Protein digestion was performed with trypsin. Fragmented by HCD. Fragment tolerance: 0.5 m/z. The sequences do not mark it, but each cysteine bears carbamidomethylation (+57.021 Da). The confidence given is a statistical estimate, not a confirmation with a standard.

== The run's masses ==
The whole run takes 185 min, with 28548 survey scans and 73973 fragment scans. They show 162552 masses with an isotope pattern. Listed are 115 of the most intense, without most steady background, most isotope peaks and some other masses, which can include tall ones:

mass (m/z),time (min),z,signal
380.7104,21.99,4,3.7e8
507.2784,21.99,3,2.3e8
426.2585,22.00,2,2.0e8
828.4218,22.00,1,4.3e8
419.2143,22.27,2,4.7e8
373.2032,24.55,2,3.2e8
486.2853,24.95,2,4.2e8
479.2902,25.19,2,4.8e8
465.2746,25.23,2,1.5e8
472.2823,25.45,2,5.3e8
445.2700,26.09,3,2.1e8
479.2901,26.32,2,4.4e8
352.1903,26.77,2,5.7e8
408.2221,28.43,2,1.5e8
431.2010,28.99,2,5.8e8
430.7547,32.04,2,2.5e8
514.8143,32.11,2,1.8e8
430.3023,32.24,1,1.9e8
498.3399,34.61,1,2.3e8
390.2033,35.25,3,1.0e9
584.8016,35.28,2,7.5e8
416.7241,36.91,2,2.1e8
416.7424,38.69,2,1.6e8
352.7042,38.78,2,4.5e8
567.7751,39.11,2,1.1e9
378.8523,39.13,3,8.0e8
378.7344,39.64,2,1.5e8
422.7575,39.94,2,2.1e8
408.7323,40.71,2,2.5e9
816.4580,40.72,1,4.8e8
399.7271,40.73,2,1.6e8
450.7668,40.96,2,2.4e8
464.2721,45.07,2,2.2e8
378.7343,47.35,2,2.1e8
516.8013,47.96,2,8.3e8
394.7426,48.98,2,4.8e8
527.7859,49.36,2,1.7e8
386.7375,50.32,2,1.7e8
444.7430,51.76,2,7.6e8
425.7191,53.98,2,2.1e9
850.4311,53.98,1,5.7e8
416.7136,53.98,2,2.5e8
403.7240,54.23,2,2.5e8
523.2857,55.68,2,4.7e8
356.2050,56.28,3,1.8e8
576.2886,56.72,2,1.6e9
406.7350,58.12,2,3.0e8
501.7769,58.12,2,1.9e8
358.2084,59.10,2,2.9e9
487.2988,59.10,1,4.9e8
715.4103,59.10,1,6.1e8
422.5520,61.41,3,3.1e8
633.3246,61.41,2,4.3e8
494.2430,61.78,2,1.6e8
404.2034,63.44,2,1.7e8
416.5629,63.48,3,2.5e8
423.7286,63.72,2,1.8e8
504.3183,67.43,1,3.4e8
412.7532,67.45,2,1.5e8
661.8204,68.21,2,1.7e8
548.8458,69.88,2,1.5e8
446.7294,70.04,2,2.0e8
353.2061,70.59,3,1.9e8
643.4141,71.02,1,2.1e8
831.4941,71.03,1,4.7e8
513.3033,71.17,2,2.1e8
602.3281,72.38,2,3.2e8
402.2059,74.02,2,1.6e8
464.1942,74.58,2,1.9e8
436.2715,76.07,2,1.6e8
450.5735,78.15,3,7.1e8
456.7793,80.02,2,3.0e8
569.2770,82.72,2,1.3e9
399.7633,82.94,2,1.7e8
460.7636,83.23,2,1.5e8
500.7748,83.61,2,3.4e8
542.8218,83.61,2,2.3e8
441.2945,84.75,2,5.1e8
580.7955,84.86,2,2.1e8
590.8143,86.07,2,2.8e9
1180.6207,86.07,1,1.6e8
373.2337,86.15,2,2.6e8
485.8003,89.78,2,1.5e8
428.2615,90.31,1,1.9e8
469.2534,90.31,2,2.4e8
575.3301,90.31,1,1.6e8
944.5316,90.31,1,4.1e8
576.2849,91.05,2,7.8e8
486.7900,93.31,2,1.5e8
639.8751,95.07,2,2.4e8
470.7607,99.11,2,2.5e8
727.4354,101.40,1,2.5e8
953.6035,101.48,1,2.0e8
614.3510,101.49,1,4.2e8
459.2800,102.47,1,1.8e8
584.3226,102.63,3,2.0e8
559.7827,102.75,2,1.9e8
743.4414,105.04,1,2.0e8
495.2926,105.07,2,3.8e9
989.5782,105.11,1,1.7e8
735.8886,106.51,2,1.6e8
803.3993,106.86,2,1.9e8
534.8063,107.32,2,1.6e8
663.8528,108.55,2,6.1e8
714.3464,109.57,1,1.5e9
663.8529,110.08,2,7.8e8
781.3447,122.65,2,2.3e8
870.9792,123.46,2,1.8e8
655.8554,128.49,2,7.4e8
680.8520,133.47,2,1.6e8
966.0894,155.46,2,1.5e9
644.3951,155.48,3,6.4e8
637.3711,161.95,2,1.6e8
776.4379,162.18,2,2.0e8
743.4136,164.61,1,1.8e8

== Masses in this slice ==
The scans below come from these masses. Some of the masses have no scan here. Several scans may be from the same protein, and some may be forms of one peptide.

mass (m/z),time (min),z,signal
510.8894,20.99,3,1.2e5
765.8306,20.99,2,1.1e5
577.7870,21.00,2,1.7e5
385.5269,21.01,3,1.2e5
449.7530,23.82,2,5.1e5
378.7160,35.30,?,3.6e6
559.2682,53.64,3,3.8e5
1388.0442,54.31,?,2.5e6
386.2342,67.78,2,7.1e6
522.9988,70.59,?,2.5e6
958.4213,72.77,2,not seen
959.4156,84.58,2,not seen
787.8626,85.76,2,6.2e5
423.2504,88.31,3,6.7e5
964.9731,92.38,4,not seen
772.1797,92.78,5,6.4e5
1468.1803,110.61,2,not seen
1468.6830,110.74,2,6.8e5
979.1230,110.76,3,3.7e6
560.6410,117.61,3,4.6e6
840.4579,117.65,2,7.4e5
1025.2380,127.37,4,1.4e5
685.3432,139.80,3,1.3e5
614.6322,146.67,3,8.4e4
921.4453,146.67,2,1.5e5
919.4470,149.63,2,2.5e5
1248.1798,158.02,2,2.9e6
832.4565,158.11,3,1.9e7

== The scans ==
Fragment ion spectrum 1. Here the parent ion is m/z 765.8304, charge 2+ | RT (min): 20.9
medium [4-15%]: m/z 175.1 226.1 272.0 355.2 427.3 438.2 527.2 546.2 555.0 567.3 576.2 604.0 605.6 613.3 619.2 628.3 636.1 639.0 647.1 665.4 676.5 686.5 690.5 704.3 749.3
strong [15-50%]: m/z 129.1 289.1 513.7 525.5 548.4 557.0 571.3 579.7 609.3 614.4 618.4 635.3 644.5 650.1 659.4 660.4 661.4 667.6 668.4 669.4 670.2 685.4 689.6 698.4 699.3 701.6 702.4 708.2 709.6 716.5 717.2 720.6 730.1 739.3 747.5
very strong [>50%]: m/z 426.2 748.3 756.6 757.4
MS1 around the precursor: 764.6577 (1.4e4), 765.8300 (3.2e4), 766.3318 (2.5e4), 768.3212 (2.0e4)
Ion assignments: 175.1 is y1 | 289.1 is y3 | 426.2 is y4 | 644.5 is y14++ | 226.1 is b2-H2O | 355.2 is b3-H2O | 527.2 is b6-NH3 | 756.6 is precursor-H2O++ | 427.3 is y4 isotope
ID: KDEGGGGSSSQDHGGR [0.99]

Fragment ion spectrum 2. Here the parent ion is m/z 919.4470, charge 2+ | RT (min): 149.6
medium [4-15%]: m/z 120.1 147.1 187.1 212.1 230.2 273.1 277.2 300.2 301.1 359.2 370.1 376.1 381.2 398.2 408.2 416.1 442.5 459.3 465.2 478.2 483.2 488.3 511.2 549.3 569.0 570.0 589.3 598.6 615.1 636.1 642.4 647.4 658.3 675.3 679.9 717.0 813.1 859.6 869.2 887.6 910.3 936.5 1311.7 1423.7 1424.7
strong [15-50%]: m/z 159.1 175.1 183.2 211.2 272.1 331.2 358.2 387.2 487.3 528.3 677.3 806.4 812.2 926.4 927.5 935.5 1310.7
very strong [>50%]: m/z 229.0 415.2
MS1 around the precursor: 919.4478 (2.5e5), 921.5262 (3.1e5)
Ion assignments: 175.1 is y1 | 331.2 is y3 | 478.2 is y4 | 549.3 is y5 | 677.3 is y6 | 806.4 is y7 | 935.5 is y8 | 1310.7 is y11 | 1423.7 is y12 | 229.0 is b2 | 415.2 is b3 | 528.3 is b4 | 675.3 is b5 | 211.2 is b2-H2O | 398.2 is b3-NH3 | 511.2 is b4-NH3 | 658.3 is b5-NH3 | 387.2 is a3 | 910.3 is precursor-H2O++ | 120.1 is imm. F | 159.1 is imm. W | 416.1 is b3 isotope | 936.5 is y8 isotope | 1311.7 is y11 isotope
ID: NNWIFIDEEQAFGVR [0.99]

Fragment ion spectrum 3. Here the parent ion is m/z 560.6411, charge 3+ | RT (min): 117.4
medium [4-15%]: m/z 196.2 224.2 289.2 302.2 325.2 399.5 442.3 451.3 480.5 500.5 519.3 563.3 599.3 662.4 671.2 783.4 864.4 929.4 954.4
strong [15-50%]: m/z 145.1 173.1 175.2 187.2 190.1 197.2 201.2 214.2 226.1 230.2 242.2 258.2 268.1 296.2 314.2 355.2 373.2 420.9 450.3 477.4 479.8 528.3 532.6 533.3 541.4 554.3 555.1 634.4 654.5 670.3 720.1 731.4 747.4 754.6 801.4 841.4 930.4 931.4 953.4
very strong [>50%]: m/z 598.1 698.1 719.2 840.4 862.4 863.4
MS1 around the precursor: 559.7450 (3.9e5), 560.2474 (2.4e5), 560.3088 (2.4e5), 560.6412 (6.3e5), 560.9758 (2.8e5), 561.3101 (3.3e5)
Ion assignments: 175.2 is y1 | 289.2 is y2 | 555.1 is y4 | 670.3 is y5 | 783.4 is y6 | 953.4 is y8 | 477.4 is y8++ | 541.4 is y9++ | 598.1 is y10++ | 654.5 is y11++ | 698.1 is y12++ | 754.6 is y13++ | 173.1 is b2 | 373.2 is b4 | 599.3 is b6 | 563.3 is b11++ | 268.1 is b3-H2O | 258.2 is a3 | 145.1 is a2 or y2++ | 420.9 is y7++ or b8++ | 840.4 is y7 or b8 | 671.2 is y5 isotope | 954.4 is y8 isotope
ID: ATLSLLQLGLDEHNR [0.99]

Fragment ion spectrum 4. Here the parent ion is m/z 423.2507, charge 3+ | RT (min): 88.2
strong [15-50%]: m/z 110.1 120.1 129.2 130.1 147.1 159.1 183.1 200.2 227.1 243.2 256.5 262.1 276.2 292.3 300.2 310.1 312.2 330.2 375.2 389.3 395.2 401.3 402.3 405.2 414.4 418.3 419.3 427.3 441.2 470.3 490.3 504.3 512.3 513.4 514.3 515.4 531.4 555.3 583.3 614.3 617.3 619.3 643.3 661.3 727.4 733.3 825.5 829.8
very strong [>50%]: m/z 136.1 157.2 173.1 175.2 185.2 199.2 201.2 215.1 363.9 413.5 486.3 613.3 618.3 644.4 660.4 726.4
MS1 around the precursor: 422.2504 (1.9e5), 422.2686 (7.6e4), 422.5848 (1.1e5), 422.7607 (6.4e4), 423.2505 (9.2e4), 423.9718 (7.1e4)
Ion assignments: 175.2 is y1 | 262.1 is y2 | 375.2 is y3 | 512.3 is y4 | 613.3 is y5 | 726.4 is y6 | 363.9 is y6++ | 825.5 is y7 | 413.5 is y7++ | 470.3 is y8++ | 513.4 is y9++ | 330.2 is b3 | 215.1 is a2 | 243.2 is b2 or y6+++ | 110.1 is imm. H | 614.3 is y5 isotope | 727.4 is y6 isotope
ID: LESLVLTHLSR [0.99]

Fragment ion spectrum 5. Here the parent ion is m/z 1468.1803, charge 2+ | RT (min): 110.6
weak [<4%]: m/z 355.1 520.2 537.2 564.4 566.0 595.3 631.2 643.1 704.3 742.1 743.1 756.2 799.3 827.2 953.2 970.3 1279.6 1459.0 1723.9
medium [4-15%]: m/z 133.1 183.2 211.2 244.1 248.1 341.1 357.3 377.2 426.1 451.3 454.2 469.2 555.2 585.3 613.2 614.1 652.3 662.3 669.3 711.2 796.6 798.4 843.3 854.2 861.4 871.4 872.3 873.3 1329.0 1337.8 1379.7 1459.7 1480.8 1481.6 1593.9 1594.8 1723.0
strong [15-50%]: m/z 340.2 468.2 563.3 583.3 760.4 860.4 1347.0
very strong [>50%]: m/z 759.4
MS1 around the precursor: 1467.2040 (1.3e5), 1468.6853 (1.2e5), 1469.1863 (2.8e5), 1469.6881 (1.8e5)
Ion assignments: 248.1 is y2 | 377.2 is y3 | 563.3 is y5 | 662.3 is y6 | 759.4 is y7 | 860.4 is y8 | 1379.7 is y13 | 1480.8 is y14 | 1723.0 is y16 | 1347.0 is y25++ | 244.1 is b2 | 341.1 is b3 | 454.2 is b4 | 583.3 is b5 | 711.2 is b6 | 798.4 is b7 | 843.3 is y8-NH3 | 1337.8 is y25-H2O++ | 426.1 is a4 | 555.2 is a5 | 564.4 is y5 isotope | 760.4 is y7 isotope | 799.3 is b7 isotope | 861.4 is y8 isotope | 1481.6 is y14 isotope | 1723.9 is y16 isotope
ID: DQPLEQSNSDVEITTTTSETPVGEETK [0.99]

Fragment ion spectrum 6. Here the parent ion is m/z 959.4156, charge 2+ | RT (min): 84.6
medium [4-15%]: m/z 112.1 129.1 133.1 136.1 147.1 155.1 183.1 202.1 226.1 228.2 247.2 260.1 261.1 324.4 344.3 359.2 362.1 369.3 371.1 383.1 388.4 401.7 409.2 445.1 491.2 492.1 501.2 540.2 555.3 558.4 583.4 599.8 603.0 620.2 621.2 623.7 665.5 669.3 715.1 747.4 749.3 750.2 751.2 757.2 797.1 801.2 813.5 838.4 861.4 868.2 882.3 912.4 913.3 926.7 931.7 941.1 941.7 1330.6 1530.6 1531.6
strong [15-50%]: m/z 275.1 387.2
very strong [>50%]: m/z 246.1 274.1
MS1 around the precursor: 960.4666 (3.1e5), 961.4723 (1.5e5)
Ion assignments: 147.1 is y1 | 261.1 is y2 | 362.1 is y3 | 491.2 is y4 | 620.2 is y5 | 749.3 is y6 | 912.4 is y7 | 1530.6 is y14 | 274.1 is b2 | 387.2 is b3 | 501.2 is b4 | 129.1 is y1-H2O | 133.1 is a1 | 246.1 is a2 | 359.2 is a3 | 136.1 is imm. Y | 913.3 is y7 isotope | 1531.6 is y14 isotope
ID: CLINSGN[Deamidated]GSTYEEETNK picked at isotope +1 [0.85]

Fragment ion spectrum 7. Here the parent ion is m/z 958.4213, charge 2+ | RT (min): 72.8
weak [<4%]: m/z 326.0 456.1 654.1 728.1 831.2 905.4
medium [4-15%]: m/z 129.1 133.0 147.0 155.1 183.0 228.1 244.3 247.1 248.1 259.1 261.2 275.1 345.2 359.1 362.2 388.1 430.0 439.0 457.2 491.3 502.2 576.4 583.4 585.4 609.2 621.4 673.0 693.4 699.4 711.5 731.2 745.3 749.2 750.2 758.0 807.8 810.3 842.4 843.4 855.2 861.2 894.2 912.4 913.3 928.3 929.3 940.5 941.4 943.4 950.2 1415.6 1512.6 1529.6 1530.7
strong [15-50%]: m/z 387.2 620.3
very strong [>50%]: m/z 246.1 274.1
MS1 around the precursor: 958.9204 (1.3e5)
Ion assignments: 147.0 is y1 | 261.2 is y2 | 362.2 is y3 | 491.3 is y4 | 620.3 is y5 | 749.2 is y6 | 912.4 is y7 | 1415.6 is y13 | 1529.6 is y14 | 274.1 is b2 | 387.2 is b3 | 129.1 is y1-H2O | 345.2 is y3-NH3 | 1512.6 is y14-NH3 | 133.0 is a1 | 246.1 is a2 | 359.1 is a3 | 621.4 is y5 isotope | 750.2 is y6 isotope | 913.3 is y7 isotope | 1530.7 is y14 isotope
ID: CLINSGNGSTYEEETNK [0.99]

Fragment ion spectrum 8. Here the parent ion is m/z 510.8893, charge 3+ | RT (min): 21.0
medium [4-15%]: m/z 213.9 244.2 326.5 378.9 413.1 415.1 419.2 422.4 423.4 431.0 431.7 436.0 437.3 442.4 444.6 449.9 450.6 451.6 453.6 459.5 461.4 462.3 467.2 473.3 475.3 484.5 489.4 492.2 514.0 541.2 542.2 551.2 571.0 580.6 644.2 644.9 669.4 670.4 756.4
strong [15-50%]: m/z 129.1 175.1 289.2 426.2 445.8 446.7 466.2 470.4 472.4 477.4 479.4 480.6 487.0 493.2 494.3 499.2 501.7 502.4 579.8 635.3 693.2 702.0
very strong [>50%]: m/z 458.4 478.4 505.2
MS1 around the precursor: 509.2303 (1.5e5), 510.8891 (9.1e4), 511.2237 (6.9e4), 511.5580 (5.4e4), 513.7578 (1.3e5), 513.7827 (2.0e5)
The same neutral mass as scan 1, at another charge and at about the same time. Recurring here: scan 1's y1, y3 and y4.
Ion assignments: 175.1 is y1 | 289.2 is y3 | 426.2 is y4 | 541.2 is y5 | 669.4 is y6 | 756.4 is y7 | 422.4 is y8++ | 551.2 is y12++ | 579.8 is y13++ | 702.0 is y15++ | 431.7 is b10++ | 244.2 is b2 or b5++ | 505.2 is precursor-H2O+++
ID: KDEGGGGSSSQDHGGR [0.99]

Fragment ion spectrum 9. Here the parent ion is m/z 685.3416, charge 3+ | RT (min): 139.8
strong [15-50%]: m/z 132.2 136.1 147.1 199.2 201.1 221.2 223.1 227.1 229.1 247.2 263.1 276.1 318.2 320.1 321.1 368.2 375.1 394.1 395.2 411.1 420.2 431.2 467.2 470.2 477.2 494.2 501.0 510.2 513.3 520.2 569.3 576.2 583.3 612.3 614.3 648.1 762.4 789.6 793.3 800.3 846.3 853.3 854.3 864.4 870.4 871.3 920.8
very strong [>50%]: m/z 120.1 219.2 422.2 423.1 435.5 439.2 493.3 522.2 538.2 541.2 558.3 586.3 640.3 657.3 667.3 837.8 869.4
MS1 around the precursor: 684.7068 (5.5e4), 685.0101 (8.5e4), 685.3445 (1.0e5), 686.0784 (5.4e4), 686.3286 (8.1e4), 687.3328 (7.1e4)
Ion assignments: 375.1 is y3 | 538.2 is y4 | 869.4 is y7 | 657.3 is y11++ | 513.3 is b5 | 493.3 is b9++ | 667.3 is b12++ | 120.1 is imm. F | 136.1 is imm. Y
ID: AVLNDIDEDLSFPSYISR [0.90]

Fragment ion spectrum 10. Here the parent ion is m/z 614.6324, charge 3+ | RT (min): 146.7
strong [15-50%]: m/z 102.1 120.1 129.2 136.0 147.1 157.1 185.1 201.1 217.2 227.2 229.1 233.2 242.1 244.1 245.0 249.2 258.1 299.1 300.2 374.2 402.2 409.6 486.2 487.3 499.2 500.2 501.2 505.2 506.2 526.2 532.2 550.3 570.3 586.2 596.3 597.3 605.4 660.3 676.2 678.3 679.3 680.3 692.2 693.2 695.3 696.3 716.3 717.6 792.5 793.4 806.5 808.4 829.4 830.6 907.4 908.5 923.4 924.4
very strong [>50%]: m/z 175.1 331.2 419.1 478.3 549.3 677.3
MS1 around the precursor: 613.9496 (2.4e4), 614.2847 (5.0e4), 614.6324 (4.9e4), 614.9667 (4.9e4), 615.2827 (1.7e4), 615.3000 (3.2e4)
Compared with scan 2, this peptide measures about 4.00 Da heavier. Recurring here: that scan's b2, y1, y3, y4, y5, y6 and y7. Moved by the same mass: that scan's b3 to 419.1, b4 to 532.2.
Ion assignments: 175.1 is y1 | 331.2 is y3 | 478.3 is y4 | 549.3 is y5 | 677.3 is y6 | 806.5 is y7 | 229.1 is b2 | 419.1 is b3 | 532.2 is b4 | 792.5 is b6 | 907.4 is b7 | 157.1 is y1-H2O | 201.1 is a2 | 120.1 is imm. F | 550.3 is y5 isotope | 793.4 is b6 isotope | 908.5 is b7 isotope
ID: NNW[Trp->Kynurenin]IFIDEEQAFGVR [0.90]

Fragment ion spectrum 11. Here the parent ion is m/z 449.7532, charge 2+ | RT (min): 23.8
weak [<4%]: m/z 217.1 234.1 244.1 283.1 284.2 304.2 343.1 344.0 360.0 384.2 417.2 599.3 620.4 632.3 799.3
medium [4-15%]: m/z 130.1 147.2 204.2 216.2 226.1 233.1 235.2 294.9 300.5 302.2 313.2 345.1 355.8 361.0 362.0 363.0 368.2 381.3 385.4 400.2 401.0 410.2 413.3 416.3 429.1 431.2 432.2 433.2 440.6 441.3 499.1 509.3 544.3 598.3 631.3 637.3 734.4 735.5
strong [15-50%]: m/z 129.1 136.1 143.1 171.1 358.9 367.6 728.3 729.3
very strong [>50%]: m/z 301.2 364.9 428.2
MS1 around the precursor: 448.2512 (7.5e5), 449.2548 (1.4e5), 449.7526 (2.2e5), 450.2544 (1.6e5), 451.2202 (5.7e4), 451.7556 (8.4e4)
Ion assignments: 147.2 is y1 | 204.2 is y2 | 301.2 is y3 | 416.3 is y4 | 544.3 is y5 | 631.3 is y6 | 728.3 is y7 | 364.9 is y7++ | 400.2 is y8++ | 171.1 is b2 | 598.3 is b6 | 129.1 is y1-H2O | 355.8 is y7-H2O++ | 734.4 is b8-H2O | 143.1 is a2 | 599.3 is b6 isotope | 632.3 is y6 isotope | 729.3 is y7 isotope
ID: VAPSKDPGK [0.99]

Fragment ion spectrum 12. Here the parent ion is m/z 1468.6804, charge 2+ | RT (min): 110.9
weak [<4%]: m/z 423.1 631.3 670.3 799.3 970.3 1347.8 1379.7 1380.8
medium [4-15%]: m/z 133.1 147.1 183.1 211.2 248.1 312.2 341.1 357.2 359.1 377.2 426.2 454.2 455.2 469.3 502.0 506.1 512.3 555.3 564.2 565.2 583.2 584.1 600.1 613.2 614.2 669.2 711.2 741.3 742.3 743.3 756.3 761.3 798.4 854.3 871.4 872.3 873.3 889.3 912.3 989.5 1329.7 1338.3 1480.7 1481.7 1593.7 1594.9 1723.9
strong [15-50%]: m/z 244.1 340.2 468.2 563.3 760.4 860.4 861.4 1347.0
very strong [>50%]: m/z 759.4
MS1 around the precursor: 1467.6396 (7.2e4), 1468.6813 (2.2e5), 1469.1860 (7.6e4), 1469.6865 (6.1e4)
Ion assignments: 147.1 is y1 | 248.1 is y2 | 377.2 is y3 | 506.1 is y4 | 563.3 is y5 | 759.4 is y7 | 860.4 is y8 | 989.5 is y9 | 1379.7 is y13 | 1480.7 is y14 | 1593.7 is y15 | 1347.0 is y25++ | 244.1 is b2 | 341.1 is b3 | 454.2 is b4 | 583.2 is b5 | 711.2 is b6 | 798.4 is b7 | 912.3 is b8 | 359.1 is y3-H2O | 741.3 is y7-H2O | 426.2 is a4 | 555.3 is a5 | 564.2 is y5 isotope | 584.1 is b5 isotope | 760.4 is y7 isotope | 861.4 is y8 isotope | 1380.8 is y13 isotope | 1481.7 is y14 isotope | 1594.9 is y15 isotope
ID: DQPLEQSNSDVEITTTTSETPVGEETK picked at isotope +1 [0.98]

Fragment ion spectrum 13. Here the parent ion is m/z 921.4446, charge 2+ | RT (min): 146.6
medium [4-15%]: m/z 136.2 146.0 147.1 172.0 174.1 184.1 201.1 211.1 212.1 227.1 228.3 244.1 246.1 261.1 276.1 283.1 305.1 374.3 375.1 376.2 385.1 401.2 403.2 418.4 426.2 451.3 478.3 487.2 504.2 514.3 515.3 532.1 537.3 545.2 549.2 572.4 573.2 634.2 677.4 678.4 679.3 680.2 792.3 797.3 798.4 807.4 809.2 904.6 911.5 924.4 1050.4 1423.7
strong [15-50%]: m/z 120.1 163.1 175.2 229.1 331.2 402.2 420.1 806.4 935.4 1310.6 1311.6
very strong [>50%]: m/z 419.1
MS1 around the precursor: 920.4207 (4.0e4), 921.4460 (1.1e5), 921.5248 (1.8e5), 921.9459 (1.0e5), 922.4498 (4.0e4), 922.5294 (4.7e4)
The same neutral mass as scan 10, in a different charge state and at about the same time. Recurring here: that scan's b4, b6, y1, y3, y4, y5, y6 and y7.
Ion assignments: 175.2 is y1 | 331.2 is y3 | 478.3 is y4 | 549.2 is y5 | 677.4 is y6 | 806.4 is y7 | 935.4 is y8 | 1050.4 is y9 | 1310.6 is y11 | 1423.7 is y12 | 229.1 is b2 | 419.1 is b3 | 532.1 is b4 | 679.3 is b5 | 792.3 is b6 | 211.1 is b2-H2O | 212.1 is b2-NH3 | 401.2 is b3-H2O | 402.2 is b3-NH3 | 514.3 is b4-H2O | 515.3 is b4-NH3 | 201.1 is a2 | 504.2 is a4 | 120.1 is imm. F | 403.2 is b3-NH3 isotope | 420.1 is b3 isotope | 678.4 is y6 isotope | 1311.6 is y11 isotope
ID: NNW[Trp->Kynurenin]IFIDEEQAFGVR [0.90]

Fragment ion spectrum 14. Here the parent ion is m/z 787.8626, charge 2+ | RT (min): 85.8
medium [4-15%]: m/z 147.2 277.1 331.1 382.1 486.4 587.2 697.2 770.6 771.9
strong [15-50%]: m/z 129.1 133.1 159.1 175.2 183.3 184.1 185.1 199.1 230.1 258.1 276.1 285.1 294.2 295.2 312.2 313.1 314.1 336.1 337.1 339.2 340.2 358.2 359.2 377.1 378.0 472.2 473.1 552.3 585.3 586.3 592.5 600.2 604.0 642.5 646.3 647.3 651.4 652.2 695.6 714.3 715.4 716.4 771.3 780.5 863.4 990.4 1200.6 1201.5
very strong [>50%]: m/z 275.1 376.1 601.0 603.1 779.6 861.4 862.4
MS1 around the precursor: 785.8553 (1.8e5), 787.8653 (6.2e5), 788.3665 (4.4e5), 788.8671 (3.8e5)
Ion assignments: 175.2 is y1 | 312.2 is y2 | 472.2 is y3 | 585.3 is y4 | 861.4 is y6 | 600.2 is y9++ | 275.1 is b2 | 376.1 is b3 | 473.1 is b4 | 586.3 is b5 | 990.4 is b8 | 294.2 is y2-H2O | 258.1 is b2-NH3 | 358.2 is b3-H2O | 359.2 is b3-NH3 | 133.1 is a1 | 697.2 is b6-NH3 or y5-NH3 | 714.3 is y5 or b6 | 587.2 is b5 isotope
ID: CNTPLQFELCHR [0.99]

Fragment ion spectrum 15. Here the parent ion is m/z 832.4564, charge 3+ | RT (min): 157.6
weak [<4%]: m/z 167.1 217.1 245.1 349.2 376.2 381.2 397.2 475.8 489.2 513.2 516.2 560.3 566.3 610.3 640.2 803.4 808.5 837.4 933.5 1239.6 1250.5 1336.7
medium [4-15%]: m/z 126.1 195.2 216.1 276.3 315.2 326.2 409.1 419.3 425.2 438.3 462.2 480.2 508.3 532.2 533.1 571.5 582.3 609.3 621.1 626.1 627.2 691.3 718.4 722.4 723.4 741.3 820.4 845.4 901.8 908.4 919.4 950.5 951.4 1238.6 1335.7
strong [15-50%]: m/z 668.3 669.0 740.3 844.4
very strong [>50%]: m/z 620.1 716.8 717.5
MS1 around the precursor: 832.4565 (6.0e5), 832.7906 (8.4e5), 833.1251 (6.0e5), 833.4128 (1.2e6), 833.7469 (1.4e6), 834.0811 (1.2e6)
Ion assignments: 276.3 is y2 | 533.1 is y5 | 844.4 is y8 | 571.5 is y11++ | 1238.6 is y12 | 620.1 is y12++ | 1335.7 is y13 | 668.3 is y13++ | 716.8 is y14++ | 326.2 is b3 | 397.2 is b4 | 740.3 is b7 | 837.4 is b8 | 419.3 is b8++ | 950.5 is b9 | 516.2 is y5-NH3 | 480.2 is b5-H2O | 609.3 is b6-H2O | 722.4 is b7-H2O | 723.4 is b7-NH3 | 820.4 is b8-NH3 | 933.5 is b9-NH3 | 741.3 is b7 isotope | 845.4 is y8 isotope | 951.4 is b9 isotope
ID: NPNATELPLLPPPPSLPTIGAETR [0.98]

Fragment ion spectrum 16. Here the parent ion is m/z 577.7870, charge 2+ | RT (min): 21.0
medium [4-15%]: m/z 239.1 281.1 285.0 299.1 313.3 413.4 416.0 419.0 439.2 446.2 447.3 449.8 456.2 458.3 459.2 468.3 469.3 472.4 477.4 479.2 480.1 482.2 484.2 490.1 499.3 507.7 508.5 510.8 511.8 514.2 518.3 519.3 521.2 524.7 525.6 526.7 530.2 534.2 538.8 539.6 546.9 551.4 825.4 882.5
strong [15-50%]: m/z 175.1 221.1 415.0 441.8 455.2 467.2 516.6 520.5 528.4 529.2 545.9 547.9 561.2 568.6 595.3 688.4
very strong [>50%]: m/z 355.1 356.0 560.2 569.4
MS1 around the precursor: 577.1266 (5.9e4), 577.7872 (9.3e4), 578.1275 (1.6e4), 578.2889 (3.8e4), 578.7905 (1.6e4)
Ion assignments: 175.1 is y1 | 560.2 is y5 | 688.4 is y6 | 825.4 is y7 | 413.4 is y7++ | 882.5 is y8 | 441.8 is y8++ | 477.4 is y9++ | 467.2 is b5 | 595.3 is b6 | 446.2 is y4-NH3 | 313.3 is b4-NH3 | 568.6 is precursor-H2O++ | 561.2 is y5 isotope
ID: NSAGHKPSSNR [0.99]

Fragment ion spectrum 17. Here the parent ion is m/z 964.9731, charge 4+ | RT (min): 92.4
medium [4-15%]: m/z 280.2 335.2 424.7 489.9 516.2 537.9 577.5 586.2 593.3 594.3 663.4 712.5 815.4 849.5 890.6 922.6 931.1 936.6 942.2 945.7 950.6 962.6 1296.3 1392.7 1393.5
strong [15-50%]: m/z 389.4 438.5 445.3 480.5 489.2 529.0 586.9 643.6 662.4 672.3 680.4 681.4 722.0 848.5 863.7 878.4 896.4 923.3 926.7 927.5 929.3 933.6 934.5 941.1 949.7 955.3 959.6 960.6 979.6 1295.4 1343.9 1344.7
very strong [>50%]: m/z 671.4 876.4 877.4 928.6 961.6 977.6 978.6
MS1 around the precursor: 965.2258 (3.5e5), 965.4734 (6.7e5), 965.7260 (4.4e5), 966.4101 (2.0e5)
Ion assignments: 335.2 is y2 | 876.4 is y7 | 671.4 is y12++ | 926.7 is y17++ | 1295.4 is y24++ | 1343.9 is y25++ | 896.4 is y25+++ | 928.6 is y26+++ | 480.5 is b4 | 680.4 is b6 | 389.4 is b7++ | 977.6 is b9 | 489.2 is b9++ | 537.9 is b10++ | 662.4 is b6-H2O | 959.6 is b9-H2O | 848.5 is a8 | 593.3 is y4 or b5 | 722.0 is y13++ or y5 | 681.4 is b6 isotope | 877.4 is y7 isotope | 960.6 is b9-H2O isotope | 978.6 is b9 isotope
ID: LLRPLSPVTPPPPNSGSKS[Phospho]PQLATPGSSHPGEEECR [0.75]; else LLRPLSPVTPPPPNS[Phospho]GSKSPQLATPGSSHPGEEECR [0.05]; else LLRPLSPVTPPPPNSGS[Phospho]KSPQLATPGSSHPGEEECR [0.05]

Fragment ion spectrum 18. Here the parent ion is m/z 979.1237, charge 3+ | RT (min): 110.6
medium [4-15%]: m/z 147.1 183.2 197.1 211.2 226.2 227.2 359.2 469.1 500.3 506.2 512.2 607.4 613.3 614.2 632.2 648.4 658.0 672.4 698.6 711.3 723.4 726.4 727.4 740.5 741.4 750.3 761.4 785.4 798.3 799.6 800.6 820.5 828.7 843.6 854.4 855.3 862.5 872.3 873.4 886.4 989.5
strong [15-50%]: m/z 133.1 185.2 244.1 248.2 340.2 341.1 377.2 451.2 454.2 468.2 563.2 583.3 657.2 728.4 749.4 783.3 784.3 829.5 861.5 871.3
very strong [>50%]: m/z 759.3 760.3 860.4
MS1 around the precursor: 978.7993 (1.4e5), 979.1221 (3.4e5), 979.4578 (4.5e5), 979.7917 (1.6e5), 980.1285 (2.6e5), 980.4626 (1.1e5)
The same neutral mass as scan 5, in a different charge state and at about the same time. Recurring here: scan 5's b5, b6, b7, y2, y3, y5, y7 and y8.
Ion assignments: 147.1 is y1 | 248.2 is y2 | 377.2 is y3 | 506.2 is y4 | 563.2 is y5 | 759.3 is y7 | 860.4 is y8 | 989.5 is y9 | 244.1 is b2 | 454.2 is b4 | 583.3 is b5 | 711.3 is b6 | 798.3 is b7 | 728.4 is b13++ | 829.5 is b15++ | 359.2 is y3-H2O | 820.5 is b15-H2O++ | 760.3 is y7 isotope | 861.5 is y8 isotope
ID: DQPLEQSNSDVEITTTTSETPVGEETK [0.99]

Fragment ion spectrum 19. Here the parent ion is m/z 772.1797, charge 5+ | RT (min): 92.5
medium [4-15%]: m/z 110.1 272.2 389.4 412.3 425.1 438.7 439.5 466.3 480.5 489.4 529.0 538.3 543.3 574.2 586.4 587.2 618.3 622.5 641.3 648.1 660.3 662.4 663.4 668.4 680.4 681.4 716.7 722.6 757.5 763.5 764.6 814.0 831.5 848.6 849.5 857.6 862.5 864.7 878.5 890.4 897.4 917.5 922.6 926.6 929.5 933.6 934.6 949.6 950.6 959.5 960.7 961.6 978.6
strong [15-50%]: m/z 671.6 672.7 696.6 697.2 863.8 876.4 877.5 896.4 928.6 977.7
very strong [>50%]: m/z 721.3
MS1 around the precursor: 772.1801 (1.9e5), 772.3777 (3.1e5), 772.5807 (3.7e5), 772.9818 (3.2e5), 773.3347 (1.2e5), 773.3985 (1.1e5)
Ion assignments: none
ID: no reliable match

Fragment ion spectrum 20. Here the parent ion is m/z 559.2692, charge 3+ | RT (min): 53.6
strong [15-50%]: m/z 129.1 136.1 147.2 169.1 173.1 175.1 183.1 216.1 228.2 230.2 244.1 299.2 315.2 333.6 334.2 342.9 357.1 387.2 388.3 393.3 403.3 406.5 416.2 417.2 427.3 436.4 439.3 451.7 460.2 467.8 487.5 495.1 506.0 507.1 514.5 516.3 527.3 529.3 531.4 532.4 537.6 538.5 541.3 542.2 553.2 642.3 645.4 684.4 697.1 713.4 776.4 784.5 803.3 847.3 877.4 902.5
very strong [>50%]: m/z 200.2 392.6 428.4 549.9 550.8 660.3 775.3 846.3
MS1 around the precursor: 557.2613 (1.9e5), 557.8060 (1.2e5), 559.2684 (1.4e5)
Ion assignments: 175.1 is y1 | 416.2 is y3 | 531.4 is y4 | 660.3 is y5 | 775.3 is y6 | 846.3 is y7 | 803.3 is y14++ | 200.2 is b2 | 299.2 is b3 | 427.3 is b4 | 642.3 is y5-H2O | 532.4 is y4 isotope | 776.4 is y6 isotope | 847.3 is y7 isotope
ID: AQVQSSTQADEDQIR [0.99]

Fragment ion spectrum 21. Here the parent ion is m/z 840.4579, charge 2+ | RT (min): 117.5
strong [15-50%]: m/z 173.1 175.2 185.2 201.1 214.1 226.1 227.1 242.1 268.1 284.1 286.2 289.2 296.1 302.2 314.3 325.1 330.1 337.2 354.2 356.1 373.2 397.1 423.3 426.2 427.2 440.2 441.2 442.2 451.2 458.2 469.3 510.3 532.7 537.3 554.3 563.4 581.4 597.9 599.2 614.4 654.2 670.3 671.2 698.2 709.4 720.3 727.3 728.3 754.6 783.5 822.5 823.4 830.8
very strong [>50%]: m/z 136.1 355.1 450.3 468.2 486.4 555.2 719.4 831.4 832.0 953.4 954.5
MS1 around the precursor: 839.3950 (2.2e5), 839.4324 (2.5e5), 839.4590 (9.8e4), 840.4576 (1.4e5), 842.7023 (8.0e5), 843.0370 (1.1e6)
The same neutral mass as scan 3, in a different charge state and at about the same time. Shared peaks include that scan's y1, y2, y4, y5, y6, y8, y10++ and y13++.
Ion assignments: 175.2 is y1 | 289.2 is y2 | 426.2 is y3 | 555.2 is y4 | 670.3 is y5 | 783.5 is y6 | 953.4 is y8 | 597.9 is y10++ | 754.6 is y13++ | 173.1 is b2 | 286.2 is b3 | 373.2 is b4 | 486.4 is b5 | 727.3 is b7 | 537.3 is y4-H2O | 268.1 is b3-H2O | 355.1 is b4-H2O | 468.2 is b5-H2O | 581.4 is b6-H2O | 709.4 is b7-H2O | 822.5 is b8-H2O | 458.2 is a5 | 831.4 is precursor-H2O++ | 356.1 is b4-H2O isotope | 469.3 is b5-H2O isotope | 671.2 is y5 isotope | 728.3 is b7 isotope | 954.5 is y8 isotope
ID: ATLSLLQLGLDEHNR [0.99]

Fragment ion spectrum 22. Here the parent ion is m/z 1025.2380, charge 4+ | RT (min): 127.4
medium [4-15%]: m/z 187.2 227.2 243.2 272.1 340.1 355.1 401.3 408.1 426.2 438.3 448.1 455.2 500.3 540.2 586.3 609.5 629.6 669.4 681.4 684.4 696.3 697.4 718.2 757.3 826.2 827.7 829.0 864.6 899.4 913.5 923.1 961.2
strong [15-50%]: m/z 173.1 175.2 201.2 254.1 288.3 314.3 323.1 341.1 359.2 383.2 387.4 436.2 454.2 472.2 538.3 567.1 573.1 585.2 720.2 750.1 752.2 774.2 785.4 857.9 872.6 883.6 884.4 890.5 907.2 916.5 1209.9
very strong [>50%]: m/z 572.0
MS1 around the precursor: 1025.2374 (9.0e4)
Ion assignments: 175.2 is y1 | 288.3 is y2 | 401.3 is y3 | 538.3 is y4 | 609.5 is y5 | 916.5 is y7 | 572.0 is y9++ | 750.1 is y12++ | 829.0 is y14++ | 201.2 is b2 | 272.1 is b3 | 359.2 is b4 | 472.2 is b5 | 785.4 is b8 | 899.4 is y7-NH3 | 254.1 is b3-H2O | 341.1 is b4-H2O | 454.2 is b5-H2O | 173.1 is a2
ID: EAASLLEAGEERPGEQSQGTQSQGSALQDPECFAHLLR picked at isotope +1 [0.90]

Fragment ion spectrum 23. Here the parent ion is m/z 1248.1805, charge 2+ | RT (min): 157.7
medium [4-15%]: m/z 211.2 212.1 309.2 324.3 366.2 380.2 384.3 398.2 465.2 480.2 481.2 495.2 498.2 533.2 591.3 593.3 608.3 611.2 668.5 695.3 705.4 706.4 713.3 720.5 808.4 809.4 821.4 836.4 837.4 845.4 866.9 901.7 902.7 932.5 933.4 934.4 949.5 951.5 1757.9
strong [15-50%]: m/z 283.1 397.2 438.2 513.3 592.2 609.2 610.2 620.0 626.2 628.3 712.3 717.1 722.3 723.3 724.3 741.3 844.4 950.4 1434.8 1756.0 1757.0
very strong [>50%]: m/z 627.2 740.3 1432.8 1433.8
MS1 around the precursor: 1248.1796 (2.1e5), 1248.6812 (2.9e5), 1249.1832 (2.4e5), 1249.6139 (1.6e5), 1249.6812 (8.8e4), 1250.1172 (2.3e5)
Same neutral mass as scan 15, at another charge and at about the same time. The peaks in common include scan 15's b7, b8, b9, y5, y8, y12++, y13++ and y14++.
Ion assignments: 533.2 is y5 | 844.4 is y8 | 620.0 is y12++ | 668.5 is y13++ | 1432.8 is y14 | 717.1 is y14++ | 1756.0 is y17 | 212.1 is b2 | 397.2 is b4 | 498.2 is b5 | 627.2 is b6 | 740.3 is b7 | 837.4 is b8 | 950.4 is b9 | 309.2 is b3-NH3 | 380.2 is b4-NH3 | 480.2 is b5-H2O | 609.2 is b6-H2O | 722.3 is b7-H2O | 723.3 is b7-NH3 | 932.5 is b9-H2O | 933.4 is b9-NH3 | 1433.8 is b14-H2O | 712.3 is a7 | 398.2 is b4 isotope | 724.3 is b7-NH3 isotope | 741.3 is b7 isotope | 845.4 is y8 isotope | 934.4 is b9-NH3 isotope | 951.5 is b9 isotope | 1434.8 is b14-H2O isotope | 1757.0 is y17 isotope
ID: NPNATELPLLPPPPSLPTIGAETR [0.99]

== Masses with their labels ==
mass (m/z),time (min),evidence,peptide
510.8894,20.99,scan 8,KDEGGGGSSSQDHGGR
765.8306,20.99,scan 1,KDEGGGGSSSQDHGGR
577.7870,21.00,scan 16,NSAGHKPSSNR
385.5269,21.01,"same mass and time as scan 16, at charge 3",NSAGHKPSSNR
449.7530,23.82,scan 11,VAPSKDPGK
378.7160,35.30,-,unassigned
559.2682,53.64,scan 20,AQVQSSTQADEDQIR
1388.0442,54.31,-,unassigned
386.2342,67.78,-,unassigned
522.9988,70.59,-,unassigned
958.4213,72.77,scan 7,CLINSGNGSTYEEETNK
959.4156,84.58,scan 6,CLINSGN[Deamidated]GSTYEEETNK picked at isotope +1
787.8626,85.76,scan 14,CNTPLQFELCHR
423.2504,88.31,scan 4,LESLVLTHLSR
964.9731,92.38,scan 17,LLRPLSPVTPPPPNSGSKS[Phospho]PQLATPGSSHPGEEECR (site uncertain)
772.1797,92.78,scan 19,unassigned
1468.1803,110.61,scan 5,DQPLEQSNSDVEITTTTSETPVGEETK
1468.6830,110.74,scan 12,DQPLEQSNSDVEITTTTSETPVGEETK picked at isotope +1
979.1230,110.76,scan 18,DQPLEQSNSDVEITTTTSETPVGEETK
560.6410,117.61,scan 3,ATLSLLQLGLDEHNR
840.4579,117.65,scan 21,ATLSLLQLGLDEHNR
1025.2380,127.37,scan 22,EAASLLEAGEERPGEQSQGTQSQGSALQDPECFAHLLR picked at isotope +1
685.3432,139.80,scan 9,AVLNDIDEDLSFPSYISR
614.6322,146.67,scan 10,NNW[Trp->Kynurenin]IFIDEEQAFGVR
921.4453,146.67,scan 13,NNW[Trp->Kynurenin]IFIDEEQAFGVR
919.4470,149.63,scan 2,NNWIFIDEEQAFGVR
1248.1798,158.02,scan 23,NPNATELPLLPPPPSLPTIGAETR
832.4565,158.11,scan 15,NPNATELPLLPPPPSLPTIGAETR